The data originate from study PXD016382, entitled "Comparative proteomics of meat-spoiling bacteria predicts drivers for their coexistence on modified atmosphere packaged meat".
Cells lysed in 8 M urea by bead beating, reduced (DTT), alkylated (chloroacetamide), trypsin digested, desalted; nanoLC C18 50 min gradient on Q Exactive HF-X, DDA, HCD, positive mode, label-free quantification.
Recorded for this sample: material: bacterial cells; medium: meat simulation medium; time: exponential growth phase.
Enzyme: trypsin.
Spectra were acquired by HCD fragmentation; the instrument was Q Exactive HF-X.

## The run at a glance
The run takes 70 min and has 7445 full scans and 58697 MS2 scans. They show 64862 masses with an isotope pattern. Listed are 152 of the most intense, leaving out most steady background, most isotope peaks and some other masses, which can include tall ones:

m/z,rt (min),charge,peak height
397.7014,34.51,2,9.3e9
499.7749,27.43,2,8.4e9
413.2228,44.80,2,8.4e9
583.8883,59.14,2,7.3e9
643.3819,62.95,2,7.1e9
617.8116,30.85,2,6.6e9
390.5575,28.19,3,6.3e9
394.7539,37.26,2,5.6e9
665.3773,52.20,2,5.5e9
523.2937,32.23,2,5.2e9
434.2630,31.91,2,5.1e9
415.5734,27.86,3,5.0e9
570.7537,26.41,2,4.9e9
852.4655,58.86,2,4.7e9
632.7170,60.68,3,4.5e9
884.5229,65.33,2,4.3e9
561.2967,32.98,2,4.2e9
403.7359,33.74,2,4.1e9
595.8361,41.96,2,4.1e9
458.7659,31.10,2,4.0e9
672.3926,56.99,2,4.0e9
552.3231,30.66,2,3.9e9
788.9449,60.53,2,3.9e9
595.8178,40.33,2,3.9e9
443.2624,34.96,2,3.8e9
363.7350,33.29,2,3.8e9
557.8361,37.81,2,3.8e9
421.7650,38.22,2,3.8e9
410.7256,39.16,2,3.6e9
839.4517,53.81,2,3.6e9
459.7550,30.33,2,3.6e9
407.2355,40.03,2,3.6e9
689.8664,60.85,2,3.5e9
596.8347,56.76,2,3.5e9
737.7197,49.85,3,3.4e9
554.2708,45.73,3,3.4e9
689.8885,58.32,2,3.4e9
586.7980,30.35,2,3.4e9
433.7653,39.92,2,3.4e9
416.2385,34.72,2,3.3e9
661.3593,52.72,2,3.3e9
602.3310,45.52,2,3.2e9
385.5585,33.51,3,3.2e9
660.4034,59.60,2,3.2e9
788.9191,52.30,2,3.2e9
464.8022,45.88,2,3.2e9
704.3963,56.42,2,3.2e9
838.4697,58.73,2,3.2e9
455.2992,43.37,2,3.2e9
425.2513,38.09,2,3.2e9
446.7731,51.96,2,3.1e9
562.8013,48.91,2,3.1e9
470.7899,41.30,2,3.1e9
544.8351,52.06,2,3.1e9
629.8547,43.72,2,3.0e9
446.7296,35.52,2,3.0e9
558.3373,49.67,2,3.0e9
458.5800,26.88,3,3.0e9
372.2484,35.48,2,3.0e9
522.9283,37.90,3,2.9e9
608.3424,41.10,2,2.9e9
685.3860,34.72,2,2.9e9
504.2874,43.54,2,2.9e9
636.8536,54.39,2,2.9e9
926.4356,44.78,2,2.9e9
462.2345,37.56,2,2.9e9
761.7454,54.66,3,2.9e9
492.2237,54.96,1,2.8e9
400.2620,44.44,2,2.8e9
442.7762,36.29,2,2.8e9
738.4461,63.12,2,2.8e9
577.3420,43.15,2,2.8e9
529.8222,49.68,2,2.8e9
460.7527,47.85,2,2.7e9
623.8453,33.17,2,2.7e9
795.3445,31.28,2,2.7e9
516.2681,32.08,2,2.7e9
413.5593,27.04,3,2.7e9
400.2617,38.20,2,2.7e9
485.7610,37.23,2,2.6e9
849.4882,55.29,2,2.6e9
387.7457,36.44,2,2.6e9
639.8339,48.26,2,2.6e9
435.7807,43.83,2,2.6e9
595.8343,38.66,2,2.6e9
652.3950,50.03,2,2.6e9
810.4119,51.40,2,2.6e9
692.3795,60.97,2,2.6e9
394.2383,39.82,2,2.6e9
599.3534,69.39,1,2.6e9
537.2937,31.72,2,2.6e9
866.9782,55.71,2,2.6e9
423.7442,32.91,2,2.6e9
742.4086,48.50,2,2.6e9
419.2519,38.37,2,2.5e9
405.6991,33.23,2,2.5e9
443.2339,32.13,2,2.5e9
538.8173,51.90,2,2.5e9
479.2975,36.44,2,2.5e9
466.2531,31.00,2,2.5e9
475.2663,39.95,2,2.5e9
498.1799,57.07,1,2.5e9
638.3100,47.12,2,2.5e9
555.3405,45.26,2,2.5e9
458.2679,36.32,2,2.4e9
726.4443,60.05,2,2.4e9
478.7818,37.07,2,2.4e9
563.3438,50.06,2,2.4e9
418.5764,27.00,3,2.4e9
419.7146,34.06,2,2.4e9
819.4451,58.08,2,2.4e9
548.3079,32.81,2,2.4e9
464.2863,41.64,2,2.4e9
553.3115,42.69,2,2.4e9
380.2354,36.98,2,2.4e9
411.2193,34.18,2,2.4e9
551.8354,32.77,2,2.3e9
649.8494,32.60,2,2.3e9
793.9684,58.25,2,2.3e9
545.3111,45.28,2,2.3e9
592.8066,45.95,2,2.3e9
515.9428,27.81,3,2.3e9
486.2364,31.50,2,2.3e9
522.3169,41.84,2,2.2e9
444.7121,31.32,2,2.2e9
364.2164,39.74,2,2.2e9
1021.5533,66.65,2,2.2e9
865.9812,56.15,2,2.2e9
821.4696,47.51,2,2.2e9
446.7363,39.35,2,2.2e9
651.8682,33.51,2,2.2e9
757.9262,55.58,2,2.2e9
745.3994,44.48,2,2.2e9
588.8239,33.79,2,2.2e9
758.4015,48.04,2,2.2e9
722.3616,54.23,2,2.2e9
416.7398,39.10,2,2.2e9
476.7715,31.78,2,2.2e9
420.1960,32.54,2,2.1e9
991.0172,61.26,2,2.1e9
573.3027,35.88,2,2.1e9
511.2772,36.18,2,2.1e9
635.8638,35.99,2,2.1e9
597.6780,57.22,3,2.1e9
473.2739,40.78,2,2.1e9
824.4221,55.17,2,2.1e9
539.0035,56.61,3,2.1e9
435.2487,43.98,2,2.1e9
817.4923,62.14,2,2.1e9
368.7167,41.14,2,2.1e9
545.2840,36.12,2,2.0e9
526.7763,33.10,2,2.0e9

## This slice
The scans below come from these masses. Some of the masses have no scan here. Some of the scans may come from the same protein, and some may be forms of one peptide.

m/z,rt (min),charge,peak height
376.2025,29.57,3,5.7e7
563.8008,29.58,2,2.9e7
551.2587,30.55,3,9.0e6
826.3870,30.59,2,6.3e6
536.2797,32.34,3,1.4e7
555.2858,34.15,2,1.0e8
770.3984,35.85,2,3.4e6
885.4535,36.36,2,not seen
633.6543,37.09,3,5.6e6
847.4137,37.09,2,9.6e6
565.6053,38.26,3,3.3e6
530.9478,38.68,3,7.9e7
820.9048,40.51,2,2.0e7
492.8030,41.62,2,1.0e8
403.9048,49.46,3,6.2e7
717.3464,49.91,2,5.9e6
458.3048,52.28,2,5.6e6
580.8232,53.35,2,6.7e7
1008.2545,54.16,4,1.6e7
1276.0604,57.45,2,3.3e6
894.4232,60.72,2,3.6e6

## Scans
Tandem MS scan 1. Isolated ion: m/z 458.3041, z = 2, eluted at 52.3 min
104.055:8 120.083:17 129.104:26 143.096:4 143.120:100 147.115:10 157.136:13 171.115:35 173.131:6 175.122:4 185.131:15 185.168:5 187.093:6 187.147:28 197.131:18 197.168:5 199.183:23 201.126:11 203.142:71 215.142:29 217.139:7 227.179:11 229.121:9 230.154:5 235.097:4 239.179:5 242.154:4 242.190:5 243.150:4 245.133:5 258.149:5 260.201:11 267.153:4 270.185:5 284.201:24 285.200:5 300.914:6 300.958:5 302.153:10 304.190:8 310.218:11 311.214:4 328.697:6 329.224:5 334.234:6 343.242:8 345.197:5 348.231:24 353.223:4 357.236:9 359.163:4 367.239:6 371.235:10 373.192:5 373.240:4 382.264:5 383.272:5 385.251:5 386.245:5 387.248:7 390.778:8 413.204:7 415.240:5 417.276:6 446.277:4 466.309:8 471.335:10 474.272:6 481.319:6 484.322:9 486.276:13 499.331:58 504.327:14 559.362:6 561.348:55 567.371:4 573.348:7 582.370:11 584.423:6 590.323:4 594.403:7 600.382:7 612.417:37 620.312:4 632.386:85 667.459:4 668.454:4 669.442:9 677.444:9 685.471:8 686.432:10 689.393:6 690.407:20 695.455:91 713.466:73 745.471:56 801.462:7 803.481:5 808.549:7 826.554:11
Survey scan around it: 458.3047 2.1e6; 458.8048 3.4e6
Labelled peaks: 203.142 (y(2) +LA) | 304.190 (y(3) +T) | 417.276 (y(4) +L) | 230.154 (b(2) +KT) | 329.224 (b(3) +V) | 386.245 (b(4) +G) | 499.331 (b(5) +I) | 612.417 (b(6) +L) | 713.466 (b(7) +T) | 357.236 (b(7)^2) | 826.554 (b(8) +L) | 185.131 (y(2)-H2O) | 311.214 (b(3)-H2O) | 481.319 (b(5)-H2O) | 594.403 (b(6)-H2O) | 695.455 (b(7)-H2O) | 348.231 (b(7)-H2O^2) | 808.549 (b(8)-H2O) | 471.335 (a(5)) | 584.423 (a(6)) | 685.471 (a(7)) | 258.149 (internal TVG) | 270.185 (internal VGI) | 284.201 (internal GIL) | 371.235 (internal TVGI) | 383.272 (internal VGIL) | 385.251 (internal GILT)
Candidates:
* KTVGILTLA (99%)

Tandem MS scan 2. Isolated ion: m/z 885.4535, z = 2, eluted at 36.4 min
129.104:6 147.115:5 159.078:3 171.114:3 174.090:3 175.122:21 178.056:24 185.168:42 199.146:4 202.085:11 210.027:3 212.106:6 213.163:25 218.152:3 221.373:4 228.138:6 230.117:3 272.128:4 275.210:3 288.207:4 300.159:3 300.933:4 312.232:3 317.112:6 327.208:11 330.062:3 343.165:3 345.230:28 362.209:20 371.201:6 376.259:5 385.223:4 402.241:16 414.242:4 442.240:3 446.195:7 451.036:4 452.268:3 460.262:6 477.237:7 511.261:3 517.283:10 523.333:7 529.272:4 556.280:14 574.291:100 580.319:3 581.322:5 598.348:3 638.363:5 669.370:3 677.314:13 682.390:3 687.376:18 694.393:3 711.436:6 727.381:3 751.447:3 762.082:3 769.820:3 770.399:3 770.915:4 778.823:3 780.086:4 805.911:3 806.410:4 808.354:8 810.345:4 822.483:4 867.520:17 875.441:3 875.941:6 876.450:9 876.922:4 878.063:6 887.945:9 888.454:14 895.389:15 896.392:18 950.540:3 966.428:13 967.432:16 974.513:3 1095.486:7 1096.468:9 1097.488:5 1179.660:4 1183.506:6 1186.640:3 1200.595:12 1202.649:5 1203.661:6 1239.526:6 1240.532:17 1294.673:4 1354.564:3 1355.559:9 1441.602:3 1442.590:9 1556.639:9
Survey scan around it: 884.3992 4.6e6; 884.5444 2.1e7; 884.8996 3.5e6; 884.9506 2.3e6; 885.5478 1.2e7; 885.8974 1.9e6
Labelled peaks: 147.115 (y(1) +K) | 275.210 (y(2) +K) | 376.259 (y(3) +T) | 523.333 (y(4) +F) | 638.363 (y(5) +D) | 751.447 (y(6) +L) | 822.483 (y(7) +A) | 950.540 (y(8) +Q) | 1179.660 (y(10) +TQ) | 1294.673 (y(11) +D) | 770.399 (y(14)^2 +SGT) | 805.911 (y(15)^2 +A) | 159.078 (b(2) +AS) | 230.117 (b(3) +A) | 129.104 (y(1)-H2O) | 581.322 (y(10)-H2O^2) | 212.106 (b(3)-H2O) | 875.941 (p-H2O^2) | 876.450 (p-NH3^2) | 806.410 (y(15)^2 M+1)
Candidates:
* ASASGTDTQQALDFTKK isolated at M+1 (90%)

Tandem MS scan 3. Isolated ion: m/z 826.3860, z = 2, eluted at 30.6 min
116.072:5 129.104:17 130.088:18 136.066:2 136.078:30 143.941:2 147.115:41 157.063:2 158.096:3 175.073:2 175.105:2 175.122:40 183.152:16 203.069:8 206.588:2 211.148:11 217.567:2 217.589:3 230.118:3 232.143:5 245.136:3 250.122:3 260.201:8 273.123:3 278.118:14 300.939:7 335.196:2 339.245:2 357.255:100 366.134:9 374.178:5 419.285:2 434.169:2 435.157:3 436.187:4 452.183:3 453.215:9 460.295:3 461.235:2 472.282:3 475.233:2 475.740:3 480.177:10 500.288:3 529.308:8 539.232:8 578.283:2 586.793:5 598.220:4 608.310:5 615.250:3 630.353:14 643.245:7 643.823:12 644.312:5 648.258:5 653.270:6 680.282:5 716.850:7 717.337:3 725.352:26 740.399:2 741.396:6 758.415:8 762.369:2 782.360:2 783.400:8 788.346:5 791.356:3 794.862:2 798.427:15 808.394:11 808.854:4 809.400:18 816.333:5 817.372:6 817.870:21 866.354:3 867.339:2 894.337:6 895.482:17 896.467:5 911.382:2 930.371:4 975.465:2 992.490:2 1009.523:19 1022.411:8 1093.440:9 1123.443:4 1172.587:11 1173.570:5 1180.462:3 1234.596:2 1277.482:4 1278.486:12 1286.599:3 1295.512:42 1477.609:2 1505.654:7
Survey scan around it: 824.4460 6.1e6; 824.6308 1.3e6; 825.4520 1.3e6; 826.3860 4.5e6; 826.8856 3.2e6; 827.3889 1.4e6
Labelled peaks: 147.115 (y(1) +K) | 260.201 (y(2) +I) | 357.255 (y(3) +P) | 472.282 (y(4) +D) | 529.308 (y(5) +G) | 630.353 (y(6) +T) | 758.415 (y(7) +Q) | 895.482 (y(8) +H) | 1009.523 (y(9) +N) | 1172.587 (y(10) +Y) | 586.793 (y(10)^2) | 643.823 (y(11)^2 +N) | 725.352 (y(12)^2 +Y) | 203.069 (b(2) +SD) | 366.134 (b(3) +Y) | 480.177 (b(4) +N) | 643.245 (b(5) +Y) | 1022.411 (b(8) +NHQ) | 1295.512 (b(11) +TGD) | 648.258 (b(11)^2) | 1505.654 (b(13) +PI) | 129.104 (y(1)-H2O) | 130.088 (y(1)-NH3) | 339.245 (y(3)-H2O) | 740.399 (y(7)-H2O) | 741.396 (y(7)-NH3) | 992.490 (y(9)-NH3) | 578.283 (y(10)-NH3^2) | 1278.486 (b(11)-NH3) | 175.073 (a(2)) | 452.183 (a(4)) | 615.250 (a(5)) | 817.372 (p-H2O^2) | 817.870 (p-NH3^2) | 183.152 (internal PI-CO) | 211.148 (internal PI) | 230.118 (internal QT) | 250.122 (internal YN-CO) | 278.118 (internal YN) | 136.078 (imm(Y))
Candidates:
* SDYNYNHQTGDPIK (99%)

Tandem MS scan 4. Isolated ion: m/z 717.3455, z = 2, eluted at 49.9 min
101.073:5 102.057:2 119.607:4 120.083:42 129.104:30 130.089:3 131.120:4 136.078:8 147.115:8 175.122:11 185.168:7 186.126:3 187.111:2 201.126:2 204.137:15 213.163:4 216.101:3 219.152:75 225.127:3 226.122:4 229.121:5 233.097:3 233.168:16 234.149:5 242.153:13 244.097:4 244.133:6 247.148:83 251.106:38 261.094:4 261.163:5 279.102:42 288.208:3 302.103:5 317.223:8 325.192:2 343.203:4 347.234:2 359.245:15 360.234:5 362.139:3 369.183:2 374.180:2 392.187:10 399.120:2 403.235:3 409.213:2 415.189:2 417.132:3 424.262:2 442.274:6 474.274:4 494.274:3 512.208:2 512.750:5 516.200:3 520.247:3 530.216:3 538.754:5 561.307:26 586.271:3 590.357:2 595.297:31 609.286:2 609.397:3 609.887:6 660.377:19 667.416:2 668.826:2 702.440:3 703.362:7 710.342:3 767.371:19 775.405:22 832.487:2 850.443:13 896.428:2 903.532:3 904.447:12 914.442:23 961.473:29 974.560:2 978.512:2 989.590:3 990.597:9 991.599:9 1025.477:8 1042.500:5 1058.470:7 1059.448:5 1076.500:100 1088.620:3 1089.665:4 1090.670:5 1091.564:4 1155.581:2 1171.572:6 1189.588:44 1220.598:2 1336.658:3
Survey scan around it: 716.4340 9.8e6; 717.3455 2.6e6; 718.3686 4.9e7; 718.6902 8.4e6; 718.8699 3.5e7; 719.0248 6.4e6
Labelled peaks: 147.115 (y(1) +K) | 234.149 (y(2) +S) | 347.234 (y(3) +L) | 494.274 (y(4) +M[Oxidation]) | 710.342 (y(6) +TD) | 767.371 (y(7) +G) | 914.442 (y(8) +F) | 1042.500 (y(9) +Q) | 1155.581 (y(10) +L) | 279.102 (b(2) +DY) | 392.187 (b(3) +L) | 520.247 (b(4) +Q) | 129.104 (y(1)-H2O) | 130.089 (y(1)-NH3) | 850.443 (y(8)-CH4SO) | 896.428 (y(8)-H2O) | 1025.477 (y(9)-NH3) | 512.750 (y(9)-H2O^2) | 374.180 (b(3)-H2O) | 251.106 (a(2)) | 101.073 (imm(Q)) | 120.083 (imm(F)) | 136.078 (imm(Y))
Candidates:
* DYLQFGTDM[Oxidation]LSK (99%)
Probable co-eluting peptide: VDKVGNLQFIIGK, 2+, precursor 715.93. Ions: 204.137 (y(2)) | 317.223 (y(3)) | 343.203 (b(3)) | 442.274 (b(4)) | 989.590 (y(9))

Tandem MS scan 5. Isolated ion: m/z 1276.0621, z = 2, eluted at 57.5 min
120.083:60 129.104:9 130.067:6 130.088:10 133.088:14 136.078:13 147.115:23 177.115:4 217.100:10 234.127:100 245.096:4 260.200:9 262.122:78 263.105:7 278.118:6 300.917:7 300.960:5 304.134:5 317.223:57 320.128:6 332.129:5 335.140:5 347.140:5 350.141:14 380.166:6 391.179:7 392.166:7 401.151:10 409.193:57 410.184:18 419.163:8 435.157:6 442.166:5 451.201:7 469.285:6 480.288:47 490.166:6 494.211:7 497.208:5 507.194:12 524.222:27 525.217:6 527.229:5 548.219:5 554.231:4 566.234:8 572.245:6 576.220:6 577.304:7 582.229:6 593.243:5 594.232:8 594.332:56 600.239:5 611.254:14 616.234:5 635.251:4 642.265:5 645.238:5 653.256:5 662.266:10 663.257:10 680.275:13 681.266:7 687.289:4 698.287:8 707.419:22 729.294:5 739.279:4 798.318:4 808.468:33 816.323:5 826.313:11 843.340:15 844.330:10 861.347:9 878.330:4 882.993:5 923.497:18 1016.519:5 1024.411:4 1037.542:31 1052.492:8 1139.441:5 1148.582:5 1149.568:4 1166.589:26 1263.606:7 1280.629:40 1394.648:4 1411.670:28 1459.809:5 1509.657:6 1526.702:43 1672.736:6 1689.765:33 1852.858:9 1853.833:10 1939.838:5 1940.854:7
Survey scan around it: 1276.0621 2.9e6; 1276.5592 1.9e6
Labelled peaks: 147.115 (y(1) +K) | 260.200 (y(2) +L) | 317.223 (y(3) +G) | 480.288 (y(4) +Y) | 594.332 (y(5) +N) | 707.419 (y(6) +L) | 808.468 (y(7) +T) | 923.497 (y(8) +D) | 1037.542 (y(9) +N) | 1166.589 (y(10) +E) | 1280.629 (y(11) +N) | 1411.670 (y(12) +M) | 1526.702 (y(13) +D) | 1689.765 (y(14) +Y) | 262.122 (b(2) +NF) | 409.193 (b(3) +F) | 524.222 (b(4) +D) | 611.254 (b(5) +S) | 698.287 (b(6) +S) | 861.347 (b(7) +Y) | 1024.411 (b(8) +Y) | 1139.441 (b(9) +D) | 129.104 (y(1)-H2O) | 130.088 (y(1)-NH3) | 577.304 (y(5)-NH3) | 1148.582 (y(10)-H2O) | 1149.568 (y(10)-NH3) | 1263.606 (y(11)-NH3) | 1394.648 (y(12)-NH3) | 1672.736 (y(14)-NH3) | 245.096 (b(2)-NH3) | 391.179 (b(3)-H2O) | 392.166 (b(3)-NH3) | 507.194 (b(4)-NH3) | 593.243 (b(5)-H2O) | 594.232 (b(5)-NH3) | 680.275 (b(6)-H2O) | 681.266 (b(6)-NH3) | 843.340 (b(7)-H2O) | 844.330 (b(7)-NH3) | 234.127 (a(2)) | 263.105 (internal FD) | 278.118 (internal NY) | 332.129 (internal FDS-H2O) | 335.140 (internal NYG) | 350.141 (internal FDS) | 442.166 (internal YYD) | 490.166 (internal DMNE) | 497.208 (internal FFDS) | 120.083 (imm(F)) | 136.078 (imm(Y))
Candidates:
* NFFDSSYYDMNENDTLNYGLK isolated at M+1 (99%)

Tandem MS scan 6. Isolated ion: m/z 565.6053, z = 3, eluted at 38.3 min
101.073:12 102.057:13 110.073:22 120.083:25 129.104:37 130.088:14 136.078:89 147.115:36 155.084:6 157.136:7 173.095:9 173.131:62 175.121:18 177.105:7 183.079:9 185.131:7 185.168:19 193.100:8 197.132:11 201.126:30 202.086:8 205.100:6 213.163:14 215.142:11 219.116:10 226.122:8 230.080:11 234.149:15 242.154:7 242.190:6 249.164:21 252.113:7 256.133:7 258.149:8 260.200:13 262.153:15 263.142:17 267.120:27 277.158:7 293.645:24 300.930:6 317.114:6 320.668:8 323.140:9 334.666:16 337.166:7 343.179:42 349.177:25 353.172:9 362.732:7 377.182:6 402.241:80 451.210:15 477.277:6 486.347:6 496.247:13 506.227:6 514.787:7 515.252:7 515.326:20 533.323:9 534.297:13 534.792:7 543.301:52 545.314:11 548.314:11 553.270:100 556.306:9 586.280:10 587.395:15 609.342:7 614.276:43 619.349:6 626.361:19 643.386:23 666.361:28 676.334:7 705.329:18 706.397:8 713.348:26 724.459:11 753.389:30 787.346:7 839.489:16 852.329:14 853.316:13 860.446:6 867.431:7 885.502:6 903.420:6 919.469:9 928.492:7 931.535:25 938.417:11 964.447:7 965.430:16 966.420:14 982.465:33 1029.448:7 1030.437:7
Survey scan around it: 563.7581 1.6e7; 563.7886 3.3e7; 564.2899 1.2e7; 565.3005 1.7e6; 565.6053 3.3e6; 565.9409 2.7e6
Labelled peaks: 147.115 (y(1) +K) | 349.177 (y(3) +SD) | 496.247 (y(4) +F) | 553.270 (y(5) +G) | 666.361 (y(6) +L) | 753.389 (y(7) +S) | 867.431 (y(8) +N) | 982.465 (y(9) +N[Deamidated]) | 337.166 (b(3) +AQH) | 451.210 (b(4) +N) | 614.276 (b(5) +Y) | 713.348 (b(6) +V) | 1029.448 (b(9) +N[Deamidated]NS) | 129.104 (y(1)-H2O) | 130.088 (y(1)-NH3) | 964.447 (y(9)-H2O) | 965.430 (y(9)-NH3) | 183.079 (b(2)-NH3) | 506.227 (b(9)-H2O^2) | 586.280 (a(5)) | 258.149 (internal SLG) | 317.114 (internal N[Deamidated]NS) | 101.073 (imm(Q)) | 110.073 (imm(H)) | 120.083 (imm(F)) | 136.078 (imm(Y))
Candidates:
* AQHNYVN[Deamidated]NSLGFSDK (85%)
* AQHNYVNN[Deamidated]SLGFSDK (15%)

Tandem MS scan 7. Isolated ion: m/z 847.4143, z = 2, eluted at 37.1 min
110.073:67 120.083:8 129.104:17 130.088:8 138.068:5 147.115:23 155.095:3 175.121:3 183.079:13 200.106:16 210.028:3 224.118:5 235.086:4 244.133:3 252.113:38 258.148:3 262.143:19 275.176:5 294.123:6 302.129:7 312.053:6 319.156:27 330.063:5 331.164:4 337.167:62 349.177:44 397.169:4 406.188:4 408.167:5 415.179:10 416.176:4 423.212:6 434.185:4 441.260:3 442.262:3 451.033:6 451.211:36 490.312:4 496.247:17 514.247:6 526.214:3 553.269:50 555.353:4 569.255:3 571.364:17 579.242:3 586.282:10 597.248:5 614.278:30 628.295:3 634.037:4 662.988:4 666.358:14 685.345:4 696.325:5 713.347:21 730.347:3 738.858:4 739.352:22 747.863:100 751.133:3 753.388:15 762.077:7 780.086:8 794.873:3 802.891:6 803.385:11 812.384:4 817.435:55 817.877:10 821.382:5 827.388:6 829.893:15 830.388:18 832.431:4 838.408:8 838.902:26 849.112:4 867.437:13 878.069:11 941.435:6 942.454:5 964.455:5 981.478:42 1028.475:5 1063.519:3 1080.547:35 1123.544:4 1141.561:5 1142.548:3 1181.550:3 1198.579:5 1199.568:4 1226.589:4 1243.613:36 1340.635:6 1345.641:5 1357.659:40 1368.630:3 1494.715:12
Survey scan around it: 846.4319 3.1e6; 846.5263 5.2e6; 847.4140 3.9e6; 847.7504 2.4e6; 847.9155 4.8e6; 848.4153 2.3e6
Against scan 6, the neutral mass is about 0.98 Da lighter. Shared peaks include scan 6's b(6), y(1), y(3), y(4), y(5), y(6), y(7) and y(8). Moved by the same mass: that scan's b(9) to 1028.475, y(9) to 981.478.
Labelled peaks: 147.115 (y(1) +K) | 262.143 (y(2) +D) | 349.177 (y(3) +S) | 496.247 (y(4) +F) | 553.269 (y(5) +G) | 666.358 (y(6) +L) | 753.388 (y(7) +S) | 867.437 (y(8) +N) | 981.478 (y(9) +N) | 1080.547 (y(10) +V) | 1243.613 (y(11) +Y) | 1357.659 (y(12) +N) | 1494.715 (y(13) +H) | 747.863 (y(13)^2) | 200.106 (b(2) +AQ) | 337.167 (b(3) +H) | 451.211 (b(4) +N) | 614.278 (b(5) +Y) | 713.347 (b(6) +V) | 827.388 (b(7) +N) | 941.435 (b(8) +N) | 1028.475 (b(9) +S) | 1141.561 (b(10) +L) | 1198.579 (b(11) +G) | 1345.641 (b(12) +F) | 129.104 (y(1)-H2O) | 130.088 (y(1)-NH3) | 244.133 (y(2)-H2O) | 331.164 (y(3)-H2O) | 964.455 (y(9)-NH3) | 1063.519 (y(10)-NH3) | 1226.589 (y(11)-NH3) | 1340.635 (y(12)-NH3) | 738.858 (y(13)-H2O^2) | 739.352 (y(13)-NH3^2) | 802.891 (y(14)-H2O^2) | 803.385 (y(14)-NH3^2) | 183.079 (b(2)-NH3) | 319.156 (b(3)-H2O) | 434.185 (b(4)-NH3) | 597.248 (b(5)-NH3) | 696.325 (b(6)-NH3) | 1123.544 (b(10)-H2O) | 1181.550 (b(11)-NH3) | 423.212 (a(4)) | 586.282 (a(5)) | 838.408 (p-H2O^2) | 838.902 (p-NH3^2) | 224.118 (internal HN-CO) | 252.113 (internal HN) | 258.148 (internal SLG) | 415.179 (internal HNY) | 514.247 (internal HNYV) | 110.073 (imm(H)) | 120.083 (imm(F))
Candidates:
* AQHNYVNNSLGFSDK (99%)

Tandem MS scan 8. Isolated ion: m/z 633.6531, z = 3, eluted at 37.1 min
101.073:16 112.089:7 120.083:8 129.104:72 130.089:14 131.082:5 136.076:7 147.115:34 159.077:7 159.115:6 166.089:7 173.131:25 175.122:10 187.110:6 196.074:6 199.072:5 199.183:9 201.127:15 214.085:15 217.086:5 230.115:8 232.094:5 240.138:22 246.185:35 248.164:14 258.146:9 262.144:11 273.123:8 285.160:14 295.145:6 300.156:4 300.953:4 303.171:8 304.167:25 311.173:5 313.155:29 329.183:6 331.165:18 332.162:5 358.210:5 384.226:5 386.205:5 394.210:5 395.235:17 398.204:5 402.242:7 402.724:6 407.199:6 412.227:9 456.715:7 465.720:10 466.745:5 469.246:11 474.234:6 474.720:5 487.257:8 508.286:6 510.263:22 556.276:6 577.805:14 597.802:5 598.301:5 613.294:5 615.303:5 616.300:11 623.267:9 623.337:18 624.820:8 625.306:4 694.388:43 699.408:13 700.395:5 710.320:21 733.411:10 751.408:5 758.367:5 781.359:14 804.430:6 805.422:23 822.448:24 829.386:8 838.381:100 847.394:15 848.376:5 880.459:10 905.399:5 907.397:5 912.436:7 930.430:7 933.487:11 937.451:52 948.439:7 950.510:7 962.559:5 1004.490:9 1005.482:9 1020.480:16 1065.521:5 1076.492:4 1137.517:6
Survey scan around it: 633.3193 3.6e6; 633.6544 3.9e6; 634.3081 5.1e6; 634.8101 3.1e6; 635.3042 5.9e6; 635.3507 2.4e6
Labelled peaks: 147.115 (y(1) +K) | 248.164 (y(2) +T) | 395.235 (y(3) +F) | 510.263 (y(4) +D) | 623.337 (y(5) +L) | 694.388 (y(6) +A) | 822.448 (y(7) +Q) | 950.510 (y(8) +Q) | 258.146 (b(2) +EK) | 329.183 (b(3) +A) | 487.257 (b(5) +SA) | 847.394 (b(9)) | 948.439 (b(10) +T) | 474.720 (b(10)^2) | 1076.492 (b(11) +Q) | 129.104 (y(1)-H2O) | 130.089 (y(1)-NH3) | 303.171 (y(5)-H2O^2) | 804.430 (y(7)-H2O) | 805.422 (y(7)-NH3) | 402.724 (y(7)-H2O^2) | 933.487 (y(8)-NH3) | 466.745 (y(8)-H2O^2) | 625.306 (y(11)-H2O^2) | 240.138 (b(2)-H2O) | 311.173 (b(3)-H2O) | 398.204 (b(4)-H2O) | 469.246 (b(5)-H2O) | 556.276 (b(6)-H2O) | 613.294 (b(7)-H2O) | 829.386 (b(9)-H2O) | 930.430 (b(10)-H2O) | 465.720 (b(10)-H2O^2) | 230.115 (internal ASA) | 358.210 (internal KASA) | 101.073 (imm(Q)) | 120.083 (imm(F))
Candidates:
* EKASASGTDTQQALDFTK isolated at M+1 (99%)

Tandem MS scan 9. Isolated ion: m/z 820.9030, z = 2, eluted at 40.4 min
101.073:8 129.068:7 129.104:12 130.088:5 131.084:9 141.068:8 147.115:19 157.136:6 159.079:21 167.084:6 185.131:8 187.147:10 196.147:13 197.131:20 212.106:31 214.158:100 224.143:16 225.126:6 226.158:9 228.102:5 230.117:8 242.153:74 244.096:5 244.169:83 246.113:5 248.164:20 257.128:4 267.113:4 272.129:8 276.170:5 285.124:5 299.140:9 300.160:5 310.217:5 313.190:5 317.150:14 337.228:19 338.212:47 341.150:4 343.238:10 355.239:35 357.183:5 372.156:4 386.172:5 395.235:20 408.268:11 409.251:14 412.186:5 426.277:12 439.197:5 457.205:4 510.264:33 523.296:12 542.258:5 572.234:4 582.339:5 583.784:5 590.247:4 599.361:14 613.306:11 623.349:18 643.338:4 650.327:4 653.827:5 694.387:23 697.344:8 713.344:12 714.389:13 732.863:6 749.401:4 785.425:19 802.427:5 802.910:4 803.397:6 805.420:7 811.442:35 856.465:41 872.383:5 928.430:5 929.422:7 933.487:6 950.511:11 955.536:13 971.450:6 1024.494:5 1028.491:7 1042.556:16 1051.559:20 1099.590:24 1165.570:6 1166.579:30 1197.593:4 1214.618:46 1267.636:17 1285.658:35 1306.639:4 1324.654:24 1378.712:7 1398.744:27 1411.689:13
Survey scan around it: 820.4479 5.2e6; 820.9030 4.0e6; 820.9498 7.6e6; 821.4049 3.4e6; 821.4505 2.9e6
Labelled peaks: 147.115 (y(1) +K) | 248.164 (y(2) +T) | 395.235 (y(3) +F) | 510.264 (y(4) +D) | 623.349 (y(5) +L) | 694.387 (y(6) +A) | 950.511 (y(8) +QQ) | 1051.559 (y(9) +T) | 1166.579 (y(10) +D) | 1267.636 (y(11) +T) | 1324.654 (y(12) +G) | 1411.689 (y(13) +S) | 159.079 (b(2) +AS) | 230.117 (b(3) +A) | 317.150 (b(4) +S) | 590.247 (b(7) +GTD) | 129.104 (y(1)-H2O) | 130.088 (y(1)-NH3) | 805.420 (y(7)-NH3) | 933.487 (y(8)-NH3) | 1306.639 (y(12)-H2O) | 653.827 (y(12)-H2O^2) | 697.344 (y(13)-H2O^2) | 732.863 (y(14)-H2O^2) | 141.068 (b(2)-H2O) | 212.106 (b(3)-H2O) | 299.140 (b(4)-H2O) | 572.234 (b(7)-H2O) | 131.084 (a(2)) | 228.102 (internal SAS-H2O) | 246.113 (internal SAS) | 300.160 (internal ALD) | 313.190 (internal QAL) | 101.073 (imm(Q))
Candidates:
* ASASGTDTQQALDFTK (99%)

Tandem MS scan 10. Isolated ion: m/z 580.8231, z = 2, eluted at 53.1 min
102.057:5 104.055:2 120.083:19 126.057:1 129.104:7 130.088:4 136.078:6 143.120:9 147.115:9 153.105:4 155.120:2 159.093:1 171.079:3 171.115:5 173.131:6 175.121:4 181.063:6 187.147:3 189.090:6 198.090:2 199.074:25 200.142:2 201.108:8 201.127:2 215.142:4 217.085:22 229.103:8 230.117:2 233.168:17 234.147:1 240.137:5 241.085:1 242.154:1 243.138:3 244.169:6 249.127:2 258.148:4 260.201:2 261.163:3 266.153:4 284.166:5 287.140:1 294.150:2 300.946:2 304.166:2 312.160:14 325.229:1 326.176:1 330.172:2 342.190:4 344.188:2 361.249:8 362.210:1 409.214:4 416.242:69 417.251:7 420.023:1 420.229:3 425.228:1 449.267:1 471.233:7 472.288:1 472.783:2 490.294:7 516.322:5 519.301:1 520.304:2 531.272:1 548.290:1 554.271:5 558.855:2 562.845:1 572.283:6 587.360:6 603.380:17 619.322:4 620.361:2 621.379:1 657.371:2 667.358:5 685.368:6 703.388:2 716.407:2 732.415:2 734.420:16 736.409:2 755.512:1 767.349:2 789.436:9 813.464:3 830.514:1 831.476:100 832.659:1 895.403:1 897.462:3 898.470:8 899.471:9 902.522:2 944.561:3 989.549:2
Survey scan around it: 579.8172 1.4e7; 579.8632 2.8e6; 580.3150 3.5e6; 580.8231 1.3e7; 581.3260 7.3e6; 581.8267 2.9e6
Labelled peaks: 147.115 (y(1) +K) | 260.201 (y(2) +L) | 361.249 (y(3) +T) | 490.294 (y(4) +E) | 603.380 (y(5) +L) | 734.420 (y(6) +M) | 831.476 (y(7) +P) | 416.242 (y(7)^2) | 944.561 (y(8) +I) | 472.783 (y(8)^2) | 217.085 (b(2) +ES) | 330.172 (b(3) +I) | 129.104 (y(1)-H2O) | 130.088 (y(1)-NH3) | 472.288 (y(4)-H2O) | 716.407 (y(6)-H2O) | 813.464 (y(7)-H2O) | 199.074 (b(2)-H2O) | 312.160 (b(3)-H2O) | 409.214 (b(4)-H2O) | 102.057 (a(1)) | 189.090 (a(2)) | 173.131 (internal SI-CO) | 187.147 (internal TL-CO) | 201.108 (internal PM-CO) | 201.127 (internal SI) | 215.142 (internal TL) | 229.103 (internal PM) | 243.138 (internal LE) | 326.176 (internal LET-H2O) | 342.190 (internal IPM) | 344.188 (internal LET) | 471.233 (internal PMLE) | 572.283 (internal PMLET) | 685.368 (internal PMLETL) | 104.055 (imm(M))
Candidates:
* ESIPMLETLK (99%)
Probable co-eluting peptide: GLSLGIAQWSK, 2+, precursor 580.34. Ions: 171.115 (b(2)) | 234.147 (y(2)) | 258.148 (b(3)) | 420.229 (y(3)) | 548.290 (y(4)) | 732.415 (y(6)) | 789.436 (y(7)) | 902.522 (y(8)) | 989.549 (y(9))

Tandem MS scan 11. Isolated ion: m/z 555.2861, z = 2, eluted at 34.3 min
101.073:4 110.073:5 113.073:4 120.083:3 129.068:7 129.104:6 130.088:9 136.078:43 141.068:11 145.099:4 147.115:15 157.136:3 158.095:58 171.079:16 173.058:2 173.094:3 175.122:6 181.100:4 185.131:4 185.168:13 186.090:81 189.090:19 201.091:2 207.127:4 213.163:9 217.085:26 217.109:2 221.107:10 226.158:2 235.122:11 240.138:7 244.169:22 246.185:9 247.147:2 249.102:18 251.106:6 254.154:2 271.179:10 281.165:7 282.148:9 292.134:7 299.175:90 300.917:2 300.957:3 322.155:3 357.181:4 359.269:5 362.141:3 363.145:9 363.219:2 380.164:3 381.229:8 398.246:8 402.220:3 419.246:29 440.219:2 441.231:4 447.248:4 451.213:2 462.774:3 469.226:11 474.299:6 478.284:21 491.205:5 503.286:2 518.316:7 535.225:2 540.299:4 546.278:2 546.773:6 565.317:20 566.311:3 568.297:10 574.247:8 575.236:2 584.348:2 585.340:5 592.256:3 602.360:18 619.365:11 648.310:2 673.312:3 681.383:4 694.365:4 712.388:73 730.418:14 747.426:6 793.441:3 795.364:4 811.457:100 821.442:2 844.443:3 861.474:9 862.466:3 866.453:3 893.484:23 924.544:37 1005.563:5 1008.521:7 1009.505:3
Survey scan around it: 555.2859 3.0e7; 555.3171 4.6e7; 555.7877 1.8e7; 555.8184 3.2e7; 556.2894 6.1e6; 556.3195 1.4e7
Labelled peaks: 175.122 (y(1) +R) | 419.246 (y(3) +PF) | 518.316 (y(4) +V) | 619.365 (y(5) +T) | 747.426 (y(6) +Q) | 861.474 (y(7) +N) | 249.102 (b(2) +[Gln->pyro-Glu]-QH) | 363.145 (b(3) +N) | 491.205 (b(4) +Q) | 592.256 (b(5) +T) | 158.095 (y(1)-NH3) | 402.220 (y(3)-NH3) | 844.443 (y(7)-NH3) | 574.247 (b(5)-H2O) | 673.312 (b(6)-H2O) | 221.107 (a(2)) | 546.278 (p-H2O^2) | 546.773 (p-NH3^2) | 101.073 (imm(Q)) | 110.073 (imm(H)) | 120.083 (imm(F))
Candidates:
* [Gln->pyro-Glu]-QHNQTVPFR (95%)
* TDYQQDIVK (5%)
Probable co-eluting peptide: NAIVFSPHPK, 2+, precursor 555.32. Ions: 147.115 (y(1)) | 186.090 (b(2)) | 244.169 (y(2)) | 299.175 (b(3)) | 381.229 (y(3)) | 398.246 (b(4)) | 478.284 (y(4)) | 565.317 (y(5)) | 712.388 (y(6)) | 811.457 (y(7)) | 924.544 (y(8))

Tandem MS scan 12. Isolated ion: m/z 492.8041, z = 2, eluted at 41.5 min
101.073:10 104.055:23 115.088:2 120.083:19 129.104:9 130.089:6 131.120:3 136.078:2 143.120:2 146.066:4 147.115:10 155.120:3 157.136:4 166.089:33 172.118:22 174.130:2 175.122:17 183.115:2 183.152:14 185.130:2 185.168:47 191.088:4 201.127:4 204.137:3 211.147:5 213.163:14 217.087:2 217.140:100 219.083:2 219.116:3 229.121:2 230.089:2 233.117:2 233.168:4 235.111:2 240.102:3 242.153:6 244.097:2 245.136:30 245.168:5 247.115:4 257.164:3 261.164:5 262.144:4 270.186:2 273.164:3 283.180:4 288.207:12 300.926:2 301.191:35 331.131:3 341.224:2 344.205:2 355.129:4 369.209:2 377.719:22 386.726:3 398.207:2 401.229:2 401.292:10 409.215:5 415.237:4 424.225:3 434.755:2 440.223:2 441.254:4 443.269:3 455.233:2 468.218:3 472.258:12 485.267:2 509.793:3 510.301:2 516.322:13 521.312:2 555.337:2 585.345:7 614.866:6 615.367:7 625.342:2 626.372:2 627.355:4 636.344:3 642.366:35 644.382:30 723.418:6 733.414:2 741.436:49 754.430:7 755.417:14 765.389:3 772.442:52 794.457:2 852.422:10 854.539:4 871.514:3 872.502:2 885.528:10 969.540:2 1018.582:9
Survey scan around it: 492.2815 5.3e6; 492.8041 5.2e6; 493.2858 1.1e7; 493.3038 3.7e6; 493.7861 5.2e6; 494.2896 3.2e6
Labelled peaks: 175.122 (y(1) +R) | 288.207 (y(2) +L) | 401.292 (y(3) +L) | 516.322 (y(4) +D) | 644.382 (y(5) +Q) | 772.442 (y(6) +Q) | 386.726 (y(6)^2) | 885.528 (y(7) +L) | 443.269 (y(7)^2) | 213.163 (b(2) +VL) | 341.224 (b(3) +Q) | 626.372 (y(5)-H2O) | 627.355 (y(5)-NH3) | 754.430 (y(6)-H2O) | 755.417 (y(6)-NH3) | 377.719 (y(6)-H2O^2) | 434.755 (y(7)-NH3^2) | 185.168 (a(2)) | 101.073 (imm(Q))
Candidates:
* VLQQDLLR (99%)
Probable co-eluting peptide: MSENIFDK, 2+, precursor 492.24. Ions: 147.115 (y(1)) | 219.083 (b(2)) | 262.144 (y(2)) | 409.215 (y(3)) | 636.344 (y(5)) | 765.389 (y(6)) | 852.422 (y(7))

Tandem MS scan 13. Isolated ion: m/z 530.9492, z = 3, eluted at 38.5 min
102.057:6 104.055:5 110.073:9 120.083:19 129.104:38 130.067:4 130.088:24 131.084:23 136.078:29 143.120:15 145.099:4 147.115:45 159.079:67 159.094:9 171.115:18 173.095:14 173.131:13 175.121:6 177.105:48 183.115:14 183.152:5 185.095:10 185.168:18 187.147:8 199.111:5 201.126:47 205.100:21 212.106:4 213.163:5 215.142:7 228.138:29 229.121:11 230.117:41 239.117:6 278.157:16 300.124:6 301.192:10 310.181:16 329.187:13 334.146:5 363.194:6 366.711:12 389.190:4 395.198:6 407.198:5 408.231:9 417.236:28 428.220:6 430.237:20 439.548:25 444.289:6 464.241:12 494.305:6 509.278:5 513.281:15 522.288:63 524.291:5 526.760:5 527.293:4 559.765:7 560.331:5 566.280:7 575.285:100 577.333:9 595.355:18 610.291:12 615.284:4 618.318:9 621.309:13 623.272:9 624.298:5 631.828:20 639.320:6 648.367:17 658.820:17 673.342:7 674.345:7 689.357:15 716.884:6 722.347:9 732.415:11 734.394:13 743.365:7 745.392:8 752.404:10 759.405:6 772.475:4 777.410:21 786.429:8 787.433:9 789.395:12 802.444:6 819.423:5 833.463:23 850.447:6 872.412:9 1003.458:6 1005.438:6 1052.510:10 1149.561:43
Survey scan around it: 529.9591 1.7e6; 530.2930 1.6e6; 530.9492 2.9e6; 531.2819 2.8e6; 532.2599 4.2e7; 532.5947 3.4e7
Labelled peaks: 147.115 (y(1) +K) | 278.157 (y(2) +M) | 407.198 (y(3) +E) | 722.347 (y(6) +VTD) | 850.447 (y(7) +K) | 1052.510 (y(9) +SD) | 526.760 (y(9)^2) | 1149.561 (y(10) +P) | 575.285 (y(10)^2) | 631.828 (y(11)^2 +I) | 716.884 (y(13)^2 +AV) | 745.392 (y(14)^2 +G) | 159.079 (b(2) +TG) | 230.117 (b(3) +A) | 329.187 (b(4) +V) | 129.104 (y(1)-H2O) | 130.088 (y(1)-NH3) | 389.190 (y(3)-H2O) | 566.280 (y(10)-H2O^2) | 212.106 (b(3)-H2O) | 131.084 (a(2)) | 301.192 (a(4)) | 228.138 (internal GAV) | 300.124 (internal PSD) | 428.220 (internal PSDK) | 430.237 (internal SDKV) | 527.293 (internal PSDKV) | 102.057 (imm(E)) | 104.055 (imm(M))
Candidates:
* TGAVIPSDKVTDEMK (99%)

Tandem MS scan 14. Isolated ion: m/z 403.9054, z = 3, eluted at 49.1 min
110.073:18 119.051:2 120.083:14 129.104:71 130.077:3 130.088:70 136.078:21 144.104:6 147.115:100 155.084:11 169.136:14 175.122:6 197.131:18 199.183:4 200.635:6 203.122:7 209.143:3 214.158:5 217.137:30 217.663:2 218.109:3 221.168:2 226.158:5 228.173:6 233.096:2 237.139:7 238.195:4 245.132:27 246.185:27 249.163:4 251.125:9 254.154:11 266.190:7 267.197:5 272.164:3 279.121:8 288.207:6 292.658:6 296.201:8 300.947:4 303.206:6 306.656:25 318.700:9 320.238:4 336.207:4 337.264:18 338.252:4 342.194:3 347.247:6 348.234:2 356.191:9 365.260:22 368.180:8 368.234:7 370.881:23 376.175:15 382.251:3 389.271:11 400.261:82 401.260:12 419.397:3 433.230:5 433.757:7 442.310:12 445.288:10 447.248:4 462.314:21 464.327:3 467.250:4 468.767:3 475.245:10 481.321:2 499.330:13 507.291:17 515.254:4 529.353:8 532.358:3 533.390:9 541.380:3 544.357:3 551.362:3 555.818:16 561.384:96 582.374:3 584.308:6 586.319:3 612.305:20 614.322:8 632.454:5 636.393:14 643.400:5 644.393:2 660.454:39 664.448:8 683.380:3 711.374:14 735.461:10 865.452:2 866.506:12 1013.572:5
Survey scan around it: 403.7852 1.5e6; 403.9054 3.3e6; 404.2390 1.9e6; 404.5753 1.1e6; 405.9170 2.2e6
Labelled peaks: 147.115 (y(1) +K) | 246.185 (y(2) +V) | 303.206 (y(3) +G) | 400.261 (y(4) +P) | 200.635 (y(4)^2) | 499.330 (y(5) +V) | 636.393 (y(6) +H) | 318.700 (y(6)^2) | 735.461 (y(7) +V) | 368.234 (y(7)^2) | 866.506 (y(8) +M) | 433.757 (y(8)^2) | 1013.572 (y(9) +F) | 507.291 (y(9)^2) | 555.818 (y(10)^2 +P) | 370.881 (y(10)^3) | 197.131 (b(2) +VP) | 475.245 (b(4) +FM) | 711.374 (b(6) +VH) | 356.191 (b(6)^2) | 129.104 (y(1)-H2O) | 130.088 (y(1)-NH3) | 228.173 (y(2)-H2O) | 382.251 (y(4)-H2O) | 169.136 (a(2)) | 447.248 (a(4)) | 683.380 (a(6)) | 254.154 (internal VPG) | 336.207 (internal VHV) | 368.180 (internal MVH) | 376.175 (internal PFM) | 467.250 (internal MVHV) | 515.254 (internal FMVH) | 612.305 (internal PFMVH) | 110.073 (imm(H)) | 120.083 (imm(F))
Candidates:
* VPFMVHVPGVK (99%)

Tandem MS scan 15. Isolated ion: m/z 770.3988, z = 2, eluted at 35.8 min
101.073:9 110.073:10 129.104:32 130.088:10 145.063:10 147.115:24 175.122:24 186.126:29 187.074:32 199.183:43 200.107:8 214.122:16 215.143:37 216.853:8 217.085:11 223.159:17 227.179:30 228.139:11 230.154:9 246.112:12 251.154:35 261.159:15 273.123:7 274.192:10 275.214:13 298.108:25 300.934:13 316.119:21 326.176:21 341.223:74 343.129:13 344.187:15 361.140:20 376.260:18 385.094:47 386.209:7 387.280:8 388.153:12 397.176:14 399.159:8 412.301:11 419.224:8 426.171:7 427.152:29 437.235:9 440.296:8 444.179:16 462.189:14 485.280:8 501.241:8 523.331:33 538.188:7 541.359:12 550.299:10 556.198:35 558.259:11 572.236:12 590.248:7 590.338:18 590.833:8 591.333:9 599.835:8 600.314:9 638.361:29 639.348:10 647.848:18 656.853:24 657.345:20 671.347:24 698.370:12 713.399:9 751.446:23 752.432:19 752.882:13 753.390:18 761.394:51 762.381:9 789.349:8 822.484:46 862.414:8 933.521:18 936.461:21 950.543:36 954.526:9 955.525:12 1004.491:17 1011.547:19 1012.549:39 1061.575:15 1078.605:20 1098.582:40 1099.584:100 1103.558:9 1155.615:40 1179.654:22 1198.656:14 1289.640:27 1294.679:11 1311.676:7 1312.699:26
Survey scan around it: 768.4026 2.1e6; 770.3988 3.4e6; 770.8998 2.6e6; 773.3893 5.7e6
Labelled peaks: 147.115 (y(1) +K) | 275.214 (y(2) +K) | 376.260 (y(3) +T) | 523.331 (y(4) +F) | 638.361 (y(5) +D) | 751.446 (y(6) +L) | 822.484 (y(7) +A) | 950.543 (y(8) +Q) | 1078.605 (y(9) +Q) | 1179.654 (y(10) +T) | 1294.679 (y(11) +D) | 647.848 (y(11)^2) | 698.370 (y(12)^2 +T) | 145.063 (b(2) +SG) | 246.112 (b(3) +T) | 361.140 (b(4) +D) | 462.189 (b(5) +T) | 590.248 (b(6) +Q) | 789.349 (b(8) +QA) | 129.104 (y(1)-H2O) | 130.088 (y(1)-NH3) | 933.521 (y(8)-NH3) | 1061.575 (y(9)-NH3) | 343.129 (b(4)-H2O) | 444.179 (b(5)-H2O) | 572.236 (b(6)-H2O) | 761.394 (p-H2O^2) | 101.073 (imm(Q))
Candidates:
* SGTDTQQALDFTKK (99%)

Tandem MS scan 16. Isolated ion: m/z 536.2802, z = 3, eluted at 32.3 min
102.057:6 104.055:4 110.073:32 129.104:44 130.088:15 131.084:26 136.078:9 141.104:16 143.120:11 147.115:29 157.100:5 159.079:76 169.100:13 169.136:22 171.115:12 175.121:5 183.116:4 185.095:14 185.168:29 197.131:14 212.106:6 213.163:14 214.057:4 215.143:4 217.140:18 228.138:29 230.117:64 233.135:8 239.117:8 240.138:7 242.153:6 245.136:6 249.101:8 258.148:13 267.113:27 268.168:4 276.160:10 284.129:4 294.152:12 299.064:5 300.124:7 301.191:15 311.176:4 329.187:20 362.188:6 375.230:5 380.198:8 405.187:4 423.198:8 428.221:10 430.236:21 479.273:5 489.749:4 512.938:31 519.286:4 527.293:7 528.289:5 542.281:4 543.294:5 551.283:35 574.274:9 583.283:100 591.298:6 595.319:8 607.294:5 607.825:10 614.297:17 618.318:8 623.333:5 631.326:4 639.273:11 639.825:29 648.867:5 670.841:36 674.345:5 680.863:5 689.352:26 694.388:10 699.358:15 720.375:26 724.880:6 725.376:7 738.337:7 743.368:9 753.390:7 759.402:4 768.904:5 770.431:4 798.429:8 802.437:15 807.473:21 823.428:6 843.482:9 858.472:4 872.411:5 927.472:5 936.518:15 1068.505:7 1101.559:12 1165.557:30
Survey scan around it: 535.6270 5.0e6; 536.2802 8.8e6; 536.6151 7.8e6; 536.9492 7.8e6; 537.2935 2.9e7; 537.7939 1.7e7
Relative to scan 13, the neutral mass is about 15.99 Da heavier. The peaks in common include that scan's b(2), b(3), b(4) and y(1). Shifted by that mass, divided by the ion's charge: scan 13's y(2) to 294.152, y(3) to 423.198, y(9) to 1068.505, y(10) to 1165.557, y(10)^2 to 583.283.
Labelled peaks: 147.115 (y(1) +K) | 294.152 (y(2) +M[Oxidation]) | 423.198 (y(3) +E) | 639.273 (y(5) +TD) | 1068.505 (y(9)) | 1165.557 (y(10) +P) | 583.283 (y(10)^2) | 639.825 (y(11)^2 +I) | 724.880 (y(13)^2 +AV) | 753.390 (y(14)^2 +G) | 159.079 (b(2) +TG) | 230.117 (b(3) +A) | 329.187 (b(4) +V) | 129.104 (y(1)-H2O) | 130.088 (y(1)-NH3) | 405.187 (y(3)-H2O) | 674.345 (y(6)-CH4SO) | 802.437 (y(7)-CH4SO) | 1101.559 (y(10)-CH4SO) | 551.283 (y(10)-CH4SO^2) | 574.274 (y(10)-H2O^2) | 607.825 (y(11)-CH4SO^2) | 212.106 (b(3)-H2O) | 311.176 (b(4)-H2O) | 131.084 (a(2)) | 301.191 (a(4)) | 228.138 (internal GAV) | 300.124 (internal PSD) | 428.221 (internal PSDK) | 430.236 (internal SDKV) | 527.293 (internal PSDKV) | 102.057 (imm(E)) | 104.055 (imm(M)) | 725.376 (y(13)^2 M+1)
Candidates:
* TGAVIPSDKVTDEM[Oxidation]K (99%)

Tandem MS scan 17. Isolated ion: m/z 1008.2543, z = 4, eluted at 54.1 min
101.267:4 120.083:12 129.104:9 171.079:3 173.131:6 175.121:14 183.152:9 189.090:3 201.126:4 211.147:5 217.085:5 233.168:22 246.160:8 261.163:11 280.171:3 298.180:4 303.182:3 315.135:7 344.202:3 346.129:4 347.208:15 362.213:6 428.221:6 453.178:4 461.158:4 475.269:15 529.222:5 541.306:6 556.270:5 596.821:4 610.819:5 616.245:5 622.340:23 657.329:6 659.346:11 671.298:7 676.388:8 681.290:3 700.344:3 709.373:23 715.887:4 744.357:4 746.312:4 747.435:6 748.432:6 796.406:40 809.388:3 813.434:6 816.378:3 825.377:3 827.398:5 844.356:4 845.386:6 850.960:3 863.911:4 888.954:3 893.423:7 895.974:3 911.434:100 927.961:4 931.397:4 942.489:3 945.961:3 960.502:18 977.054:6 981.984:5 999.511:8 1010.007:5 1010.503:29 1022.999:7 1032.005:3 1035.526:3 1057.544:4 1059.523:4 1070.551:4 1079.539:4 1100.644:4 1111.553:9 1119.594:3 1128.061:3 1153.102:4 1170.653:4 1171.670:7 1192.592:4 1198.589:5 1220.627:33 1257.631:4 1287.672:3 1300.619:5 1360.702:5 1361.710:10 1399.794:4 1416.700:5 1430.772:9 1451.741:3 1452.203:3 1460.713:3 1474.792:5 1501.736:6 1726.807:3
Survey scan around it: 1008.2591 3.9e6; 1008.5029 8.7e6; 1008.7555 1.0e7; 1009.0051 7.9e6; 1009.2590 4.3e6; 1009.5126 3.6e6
Labelled peaks: 175.121 (y(1) +R) | 246.160 (y(2) +A) | 347.208 (y(3) +T) | 475.269 (y(4) +Q) | 622.340 (y(5) +F) | 709.373 (y(6) +S) | 796.406 (y(7) +S) | 911.434 (y(8) +D) | 1010.503 (y(9) +V) | 1111.553 (y(10) +T) | 1198.589 (y(11) +S) | 1726.807 (y(17)) | 863.911 (y(17)^2) | 927.961 (y(18)^2 +K) | 1070.551 (y(21)^2 +ATI) | 1128.061 (y(22)^2 +D) | 1300.619 (y(25)^2 +SEE) | 261.163 (b(2) +FI) | 362.213 (b(3) +T) | 813.434 (b(7)) | 960.502 (b(8) +F) | 1220.627 (b(10) +PY) | 610.819 (b(10)^2) | 659.346 (b(11)^2 +P) | 1430.772 (b(12) +I) | 715.887 (b(12)^2) | 945.961 (b(16)^2) | 1032.005 (b(18)^2 +AT) | 1416.700 (b(26)^2) | 893.423 (y(8)-H2O) | 344.202 (b(3)-H2O) | 942.489 (b(8)-H2O) | 1022.999 (b(18)-H2O^2) | 1079.539 (b(19)-H2O^2) | 1501.736 (b(28)-H2O^2) | 233.168 (a(2)) | 171.079 (internal TS-H2O) | 173.131 (internal LS-CO) | 183.152 (internal PI-CO) | 189.090 (internal TS) | 201.126 (internal LS) | 211.147 (internal PI) | 217.085 (internal SE) | 280.171 (internal PIS-H2O) | 298.180 (internal PIS) | 346.129 (internal SEE) | 461.158 (internal SEED) | 556.270 (internal PISEE) | 671.298 (internal PISEED) | 120.083 (imm(F))
Candidates:
* FITLSNHFPYPISEEDATIKPATSGDSTVDSSFQTAR (99%)
Probable co-eluting peptide: AQDILINQDAAIAPIYQR, 2+, precursor 1007.06. Ions: 303.182 (y(2)) | 315.135 (b(3)) | 428.221 (b(4)) | 541.306 (b(5)) | 676.388 (y(5))

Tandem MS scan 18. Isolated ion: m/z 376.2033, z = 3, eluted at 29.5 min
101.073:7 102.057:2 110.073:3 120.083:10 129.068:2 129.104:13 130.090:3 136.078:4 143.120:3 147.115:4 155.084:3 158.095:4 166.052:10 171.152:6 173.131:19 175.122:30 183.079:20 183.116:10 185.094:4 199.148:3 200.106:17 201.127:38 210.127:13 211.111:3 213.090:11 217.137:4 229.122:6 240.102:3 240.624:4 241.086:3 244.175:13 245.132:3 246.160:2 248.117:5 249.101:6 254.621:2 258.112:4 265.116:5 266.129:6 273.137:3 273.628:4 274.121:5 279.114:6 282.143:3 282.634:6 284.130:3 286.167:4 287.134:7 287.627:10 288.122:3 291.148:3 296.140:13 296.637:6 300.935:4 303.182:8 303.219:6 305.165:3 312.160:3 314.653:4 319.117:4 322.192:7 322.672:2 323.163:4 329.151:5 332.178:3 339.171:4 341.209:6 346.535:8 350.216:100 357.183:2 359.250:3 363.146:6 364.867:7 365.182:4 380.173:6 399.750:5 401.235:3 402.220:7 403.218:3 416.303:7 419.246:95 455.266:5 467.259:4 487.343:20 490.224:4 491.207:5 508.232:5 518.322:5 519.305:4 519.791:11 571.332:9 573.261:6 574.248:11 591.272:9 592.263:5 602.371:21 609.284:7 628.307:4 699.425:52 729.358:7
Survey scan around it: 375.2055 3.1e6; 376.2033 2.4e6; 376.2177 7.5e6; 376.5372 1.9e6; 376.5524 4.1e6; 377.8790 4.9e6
Against scan 11, this peptide measures about 17.03 Da heavier. The peaks in common include that scan's y(1), y(3) and y(4). Moved by the same mass: that scan's b(2) to 266.129, b(3) to 380.173, b(4) to 508.232, b(5) to 609.284.
Labelled peaks: 175.122 (y(1) +R) | 322.192 (y(2) +F) | 419.246 (y(3) +P) | 210.127 (y(3)^2) | 518.322 (y(4) +V) | 266.129 (b(2) +QH) | 380.173 (b(3) +N) | 508.232 (b(4) +Q) | 254.621 (b(4)^2) | 609.284 (b(5) +T) | 158.095 (y(1)-NH3) | 305.165 (y(2)-NH3) | 401.235 (y(3)-H2O) | 402.220 (y(3)-NH3) | 248.117 (b(2)-H2O) | 249.101 (b(2)-NH3) | 363.146 (b(3)-NH3) | 490.224 (b(4)-H2O) | 491.207 (b(4)-NH3) | 591.272 (b(5)-H2O) | 296.140 (b(5)-H2O^2) | 101.073 (a(1)) | 110.073 (imm(H)) | 120.083 (imm(F))
Candidates:
* QHNQTVPFR (99%)
Probable co-eluting peptide: AQEVPDAIRK, 3+, precursor 376.22. Ions: 147.115 (y(1)) | 200.106 (b(2)) | 303.219 (y(2)) | 329.151 (b(3)) | 416.303 (y(3)) | 487.343 (y(4)) | 602.371 (y(5)) | 699.425 (y(6))

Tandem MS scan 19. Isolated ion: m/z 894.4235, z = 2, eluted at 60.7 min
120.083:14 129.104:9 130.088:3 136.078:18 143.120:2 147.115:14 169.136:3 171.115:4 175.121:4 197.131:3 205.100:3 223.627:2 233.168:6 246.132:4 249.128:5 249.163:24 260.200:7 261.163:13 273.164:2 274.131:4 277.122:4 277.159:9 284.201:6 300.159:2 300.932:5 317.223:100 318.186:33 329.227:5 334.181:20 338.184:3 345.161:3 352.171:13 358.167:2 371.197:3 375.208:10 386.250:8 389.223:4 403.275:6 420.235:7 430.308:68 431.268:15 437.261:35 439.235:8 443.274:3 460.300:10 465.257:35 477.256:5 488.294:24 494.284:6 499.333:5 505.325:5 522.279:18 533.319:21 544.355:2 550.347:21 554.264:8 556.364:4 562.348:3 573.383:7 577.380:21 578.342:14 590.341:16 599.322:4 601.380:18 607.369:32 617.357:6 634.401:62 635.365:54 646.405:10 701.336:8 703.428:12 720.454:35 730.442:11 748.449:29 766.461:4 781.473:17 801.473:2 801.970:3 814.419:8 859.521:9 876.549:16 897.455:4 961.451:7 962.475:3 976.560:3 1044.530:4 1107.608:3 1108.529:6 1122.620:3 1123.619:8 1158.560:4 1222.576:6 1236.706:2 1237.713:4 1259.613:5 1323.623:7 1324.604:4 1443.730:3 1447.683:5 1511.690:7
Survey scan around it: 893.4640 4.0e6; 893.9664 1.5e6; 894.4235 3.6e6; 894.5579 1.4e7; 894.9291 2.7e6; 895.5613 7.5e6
Labelled peaks: 175.121 (y(1) +R) | 338.184 (y(2) +Y) | 439.235 (y(3) +T) | 554.264 (y(4) +D) | 701.336 (y(5) +F) | 814.419 (y(6) +L) | 961.451 (y(7) +M[Oxidation]) | 1108.529 (y(8) +F) | 1222.576 (y(9) +N) | 1323.623 (y(10) +T) | 1511.690 (y(12) +GM) | 277.159 (b(2) +YL) | 334.181 (b(3) +G) | 897.455 (y(7)-CH4SO) | 1044.530 (y(8)-CH4SO) | 1447.683 (y(12)-CH4SO) | 249.163 (a(2)) | 120.083 (imm(F)) | 136.078 (imm(Y))
Candidates:
* YLGMTNFM[Oxidation]LFDTYR (90%)

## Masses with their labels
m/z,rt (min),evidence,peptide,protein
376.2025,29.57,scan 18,QHNQTVPFR,ltaSB
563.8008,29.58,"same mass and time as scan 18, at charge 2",QHNQTVPFR,ltaSB
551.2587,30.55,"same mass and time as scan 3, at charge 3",SDYNYNHQTGDPIK,ltaSB
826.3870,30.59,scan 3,SDYNYNHQTGDPIK,ltaSB
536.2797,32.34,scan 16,TGAVIPSDKVTDEM[Oxidation]K,ltaSB
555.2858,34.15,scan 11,[Gln->pyro-Glu]-QHNQTVPFR,ltaSB
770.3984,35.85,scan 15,SGTDTQQALDFTKK,ltaSB
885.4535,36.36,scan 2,ASASGTDTQQALDFTKK isolated at M+1,ltaSB
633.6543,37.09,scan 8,EKASASGTDTQQALDFTK isolated at M+1,ltaSB
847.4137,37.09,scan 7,AQHNYVNNSLGFSDK,ltaSB
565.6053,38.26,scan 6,AQHNYVN[Deamidated]NSLGFSDK (site uncertain),ltaSB
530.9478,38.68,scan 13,TGAVIPSDKVTDEMK,ltaSB
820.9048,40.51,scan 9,ASASGTDTQQALDFTK,ltaSB
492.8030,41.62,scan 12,VLQQDLLR,ltaSB
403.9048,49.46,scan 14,VPFMVHVPGVK,ltaSB
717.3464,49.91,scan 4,DYLQFGTDM[Oxidation]LSK,ltaSB
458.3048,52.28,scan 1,KTVGILTLA,ltaSB
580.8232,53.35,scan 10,ESIPMLETLK,ltaSB
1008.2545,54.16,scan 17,FITLSNHFPYPISEEDATIKPATSGDSTVDSSFQTAR,ltaSB
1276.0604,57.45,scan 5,NFFDSSYYDMNENDTLNYGLK isolated at M+1,ltaSB
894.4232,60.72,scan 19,YLGMTNFM[Oxidation]LFDTYR,ltaSB

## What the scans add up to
- Scans 1, 2, 3, 4, 5, 6, 7, 8, 9, 10, 11, 12, 13, 14, 15, 16, 17, 18 and 19: 16 peptides of Lipoteichoic acid synthase (ltaSB, A0A1D2LX46). These scans cover residues 158-166, 197-210, 217-235, 369-389, 396-405, 412-448, 509-519, 546-566, 587-624 and 637-650 of its 657 residues.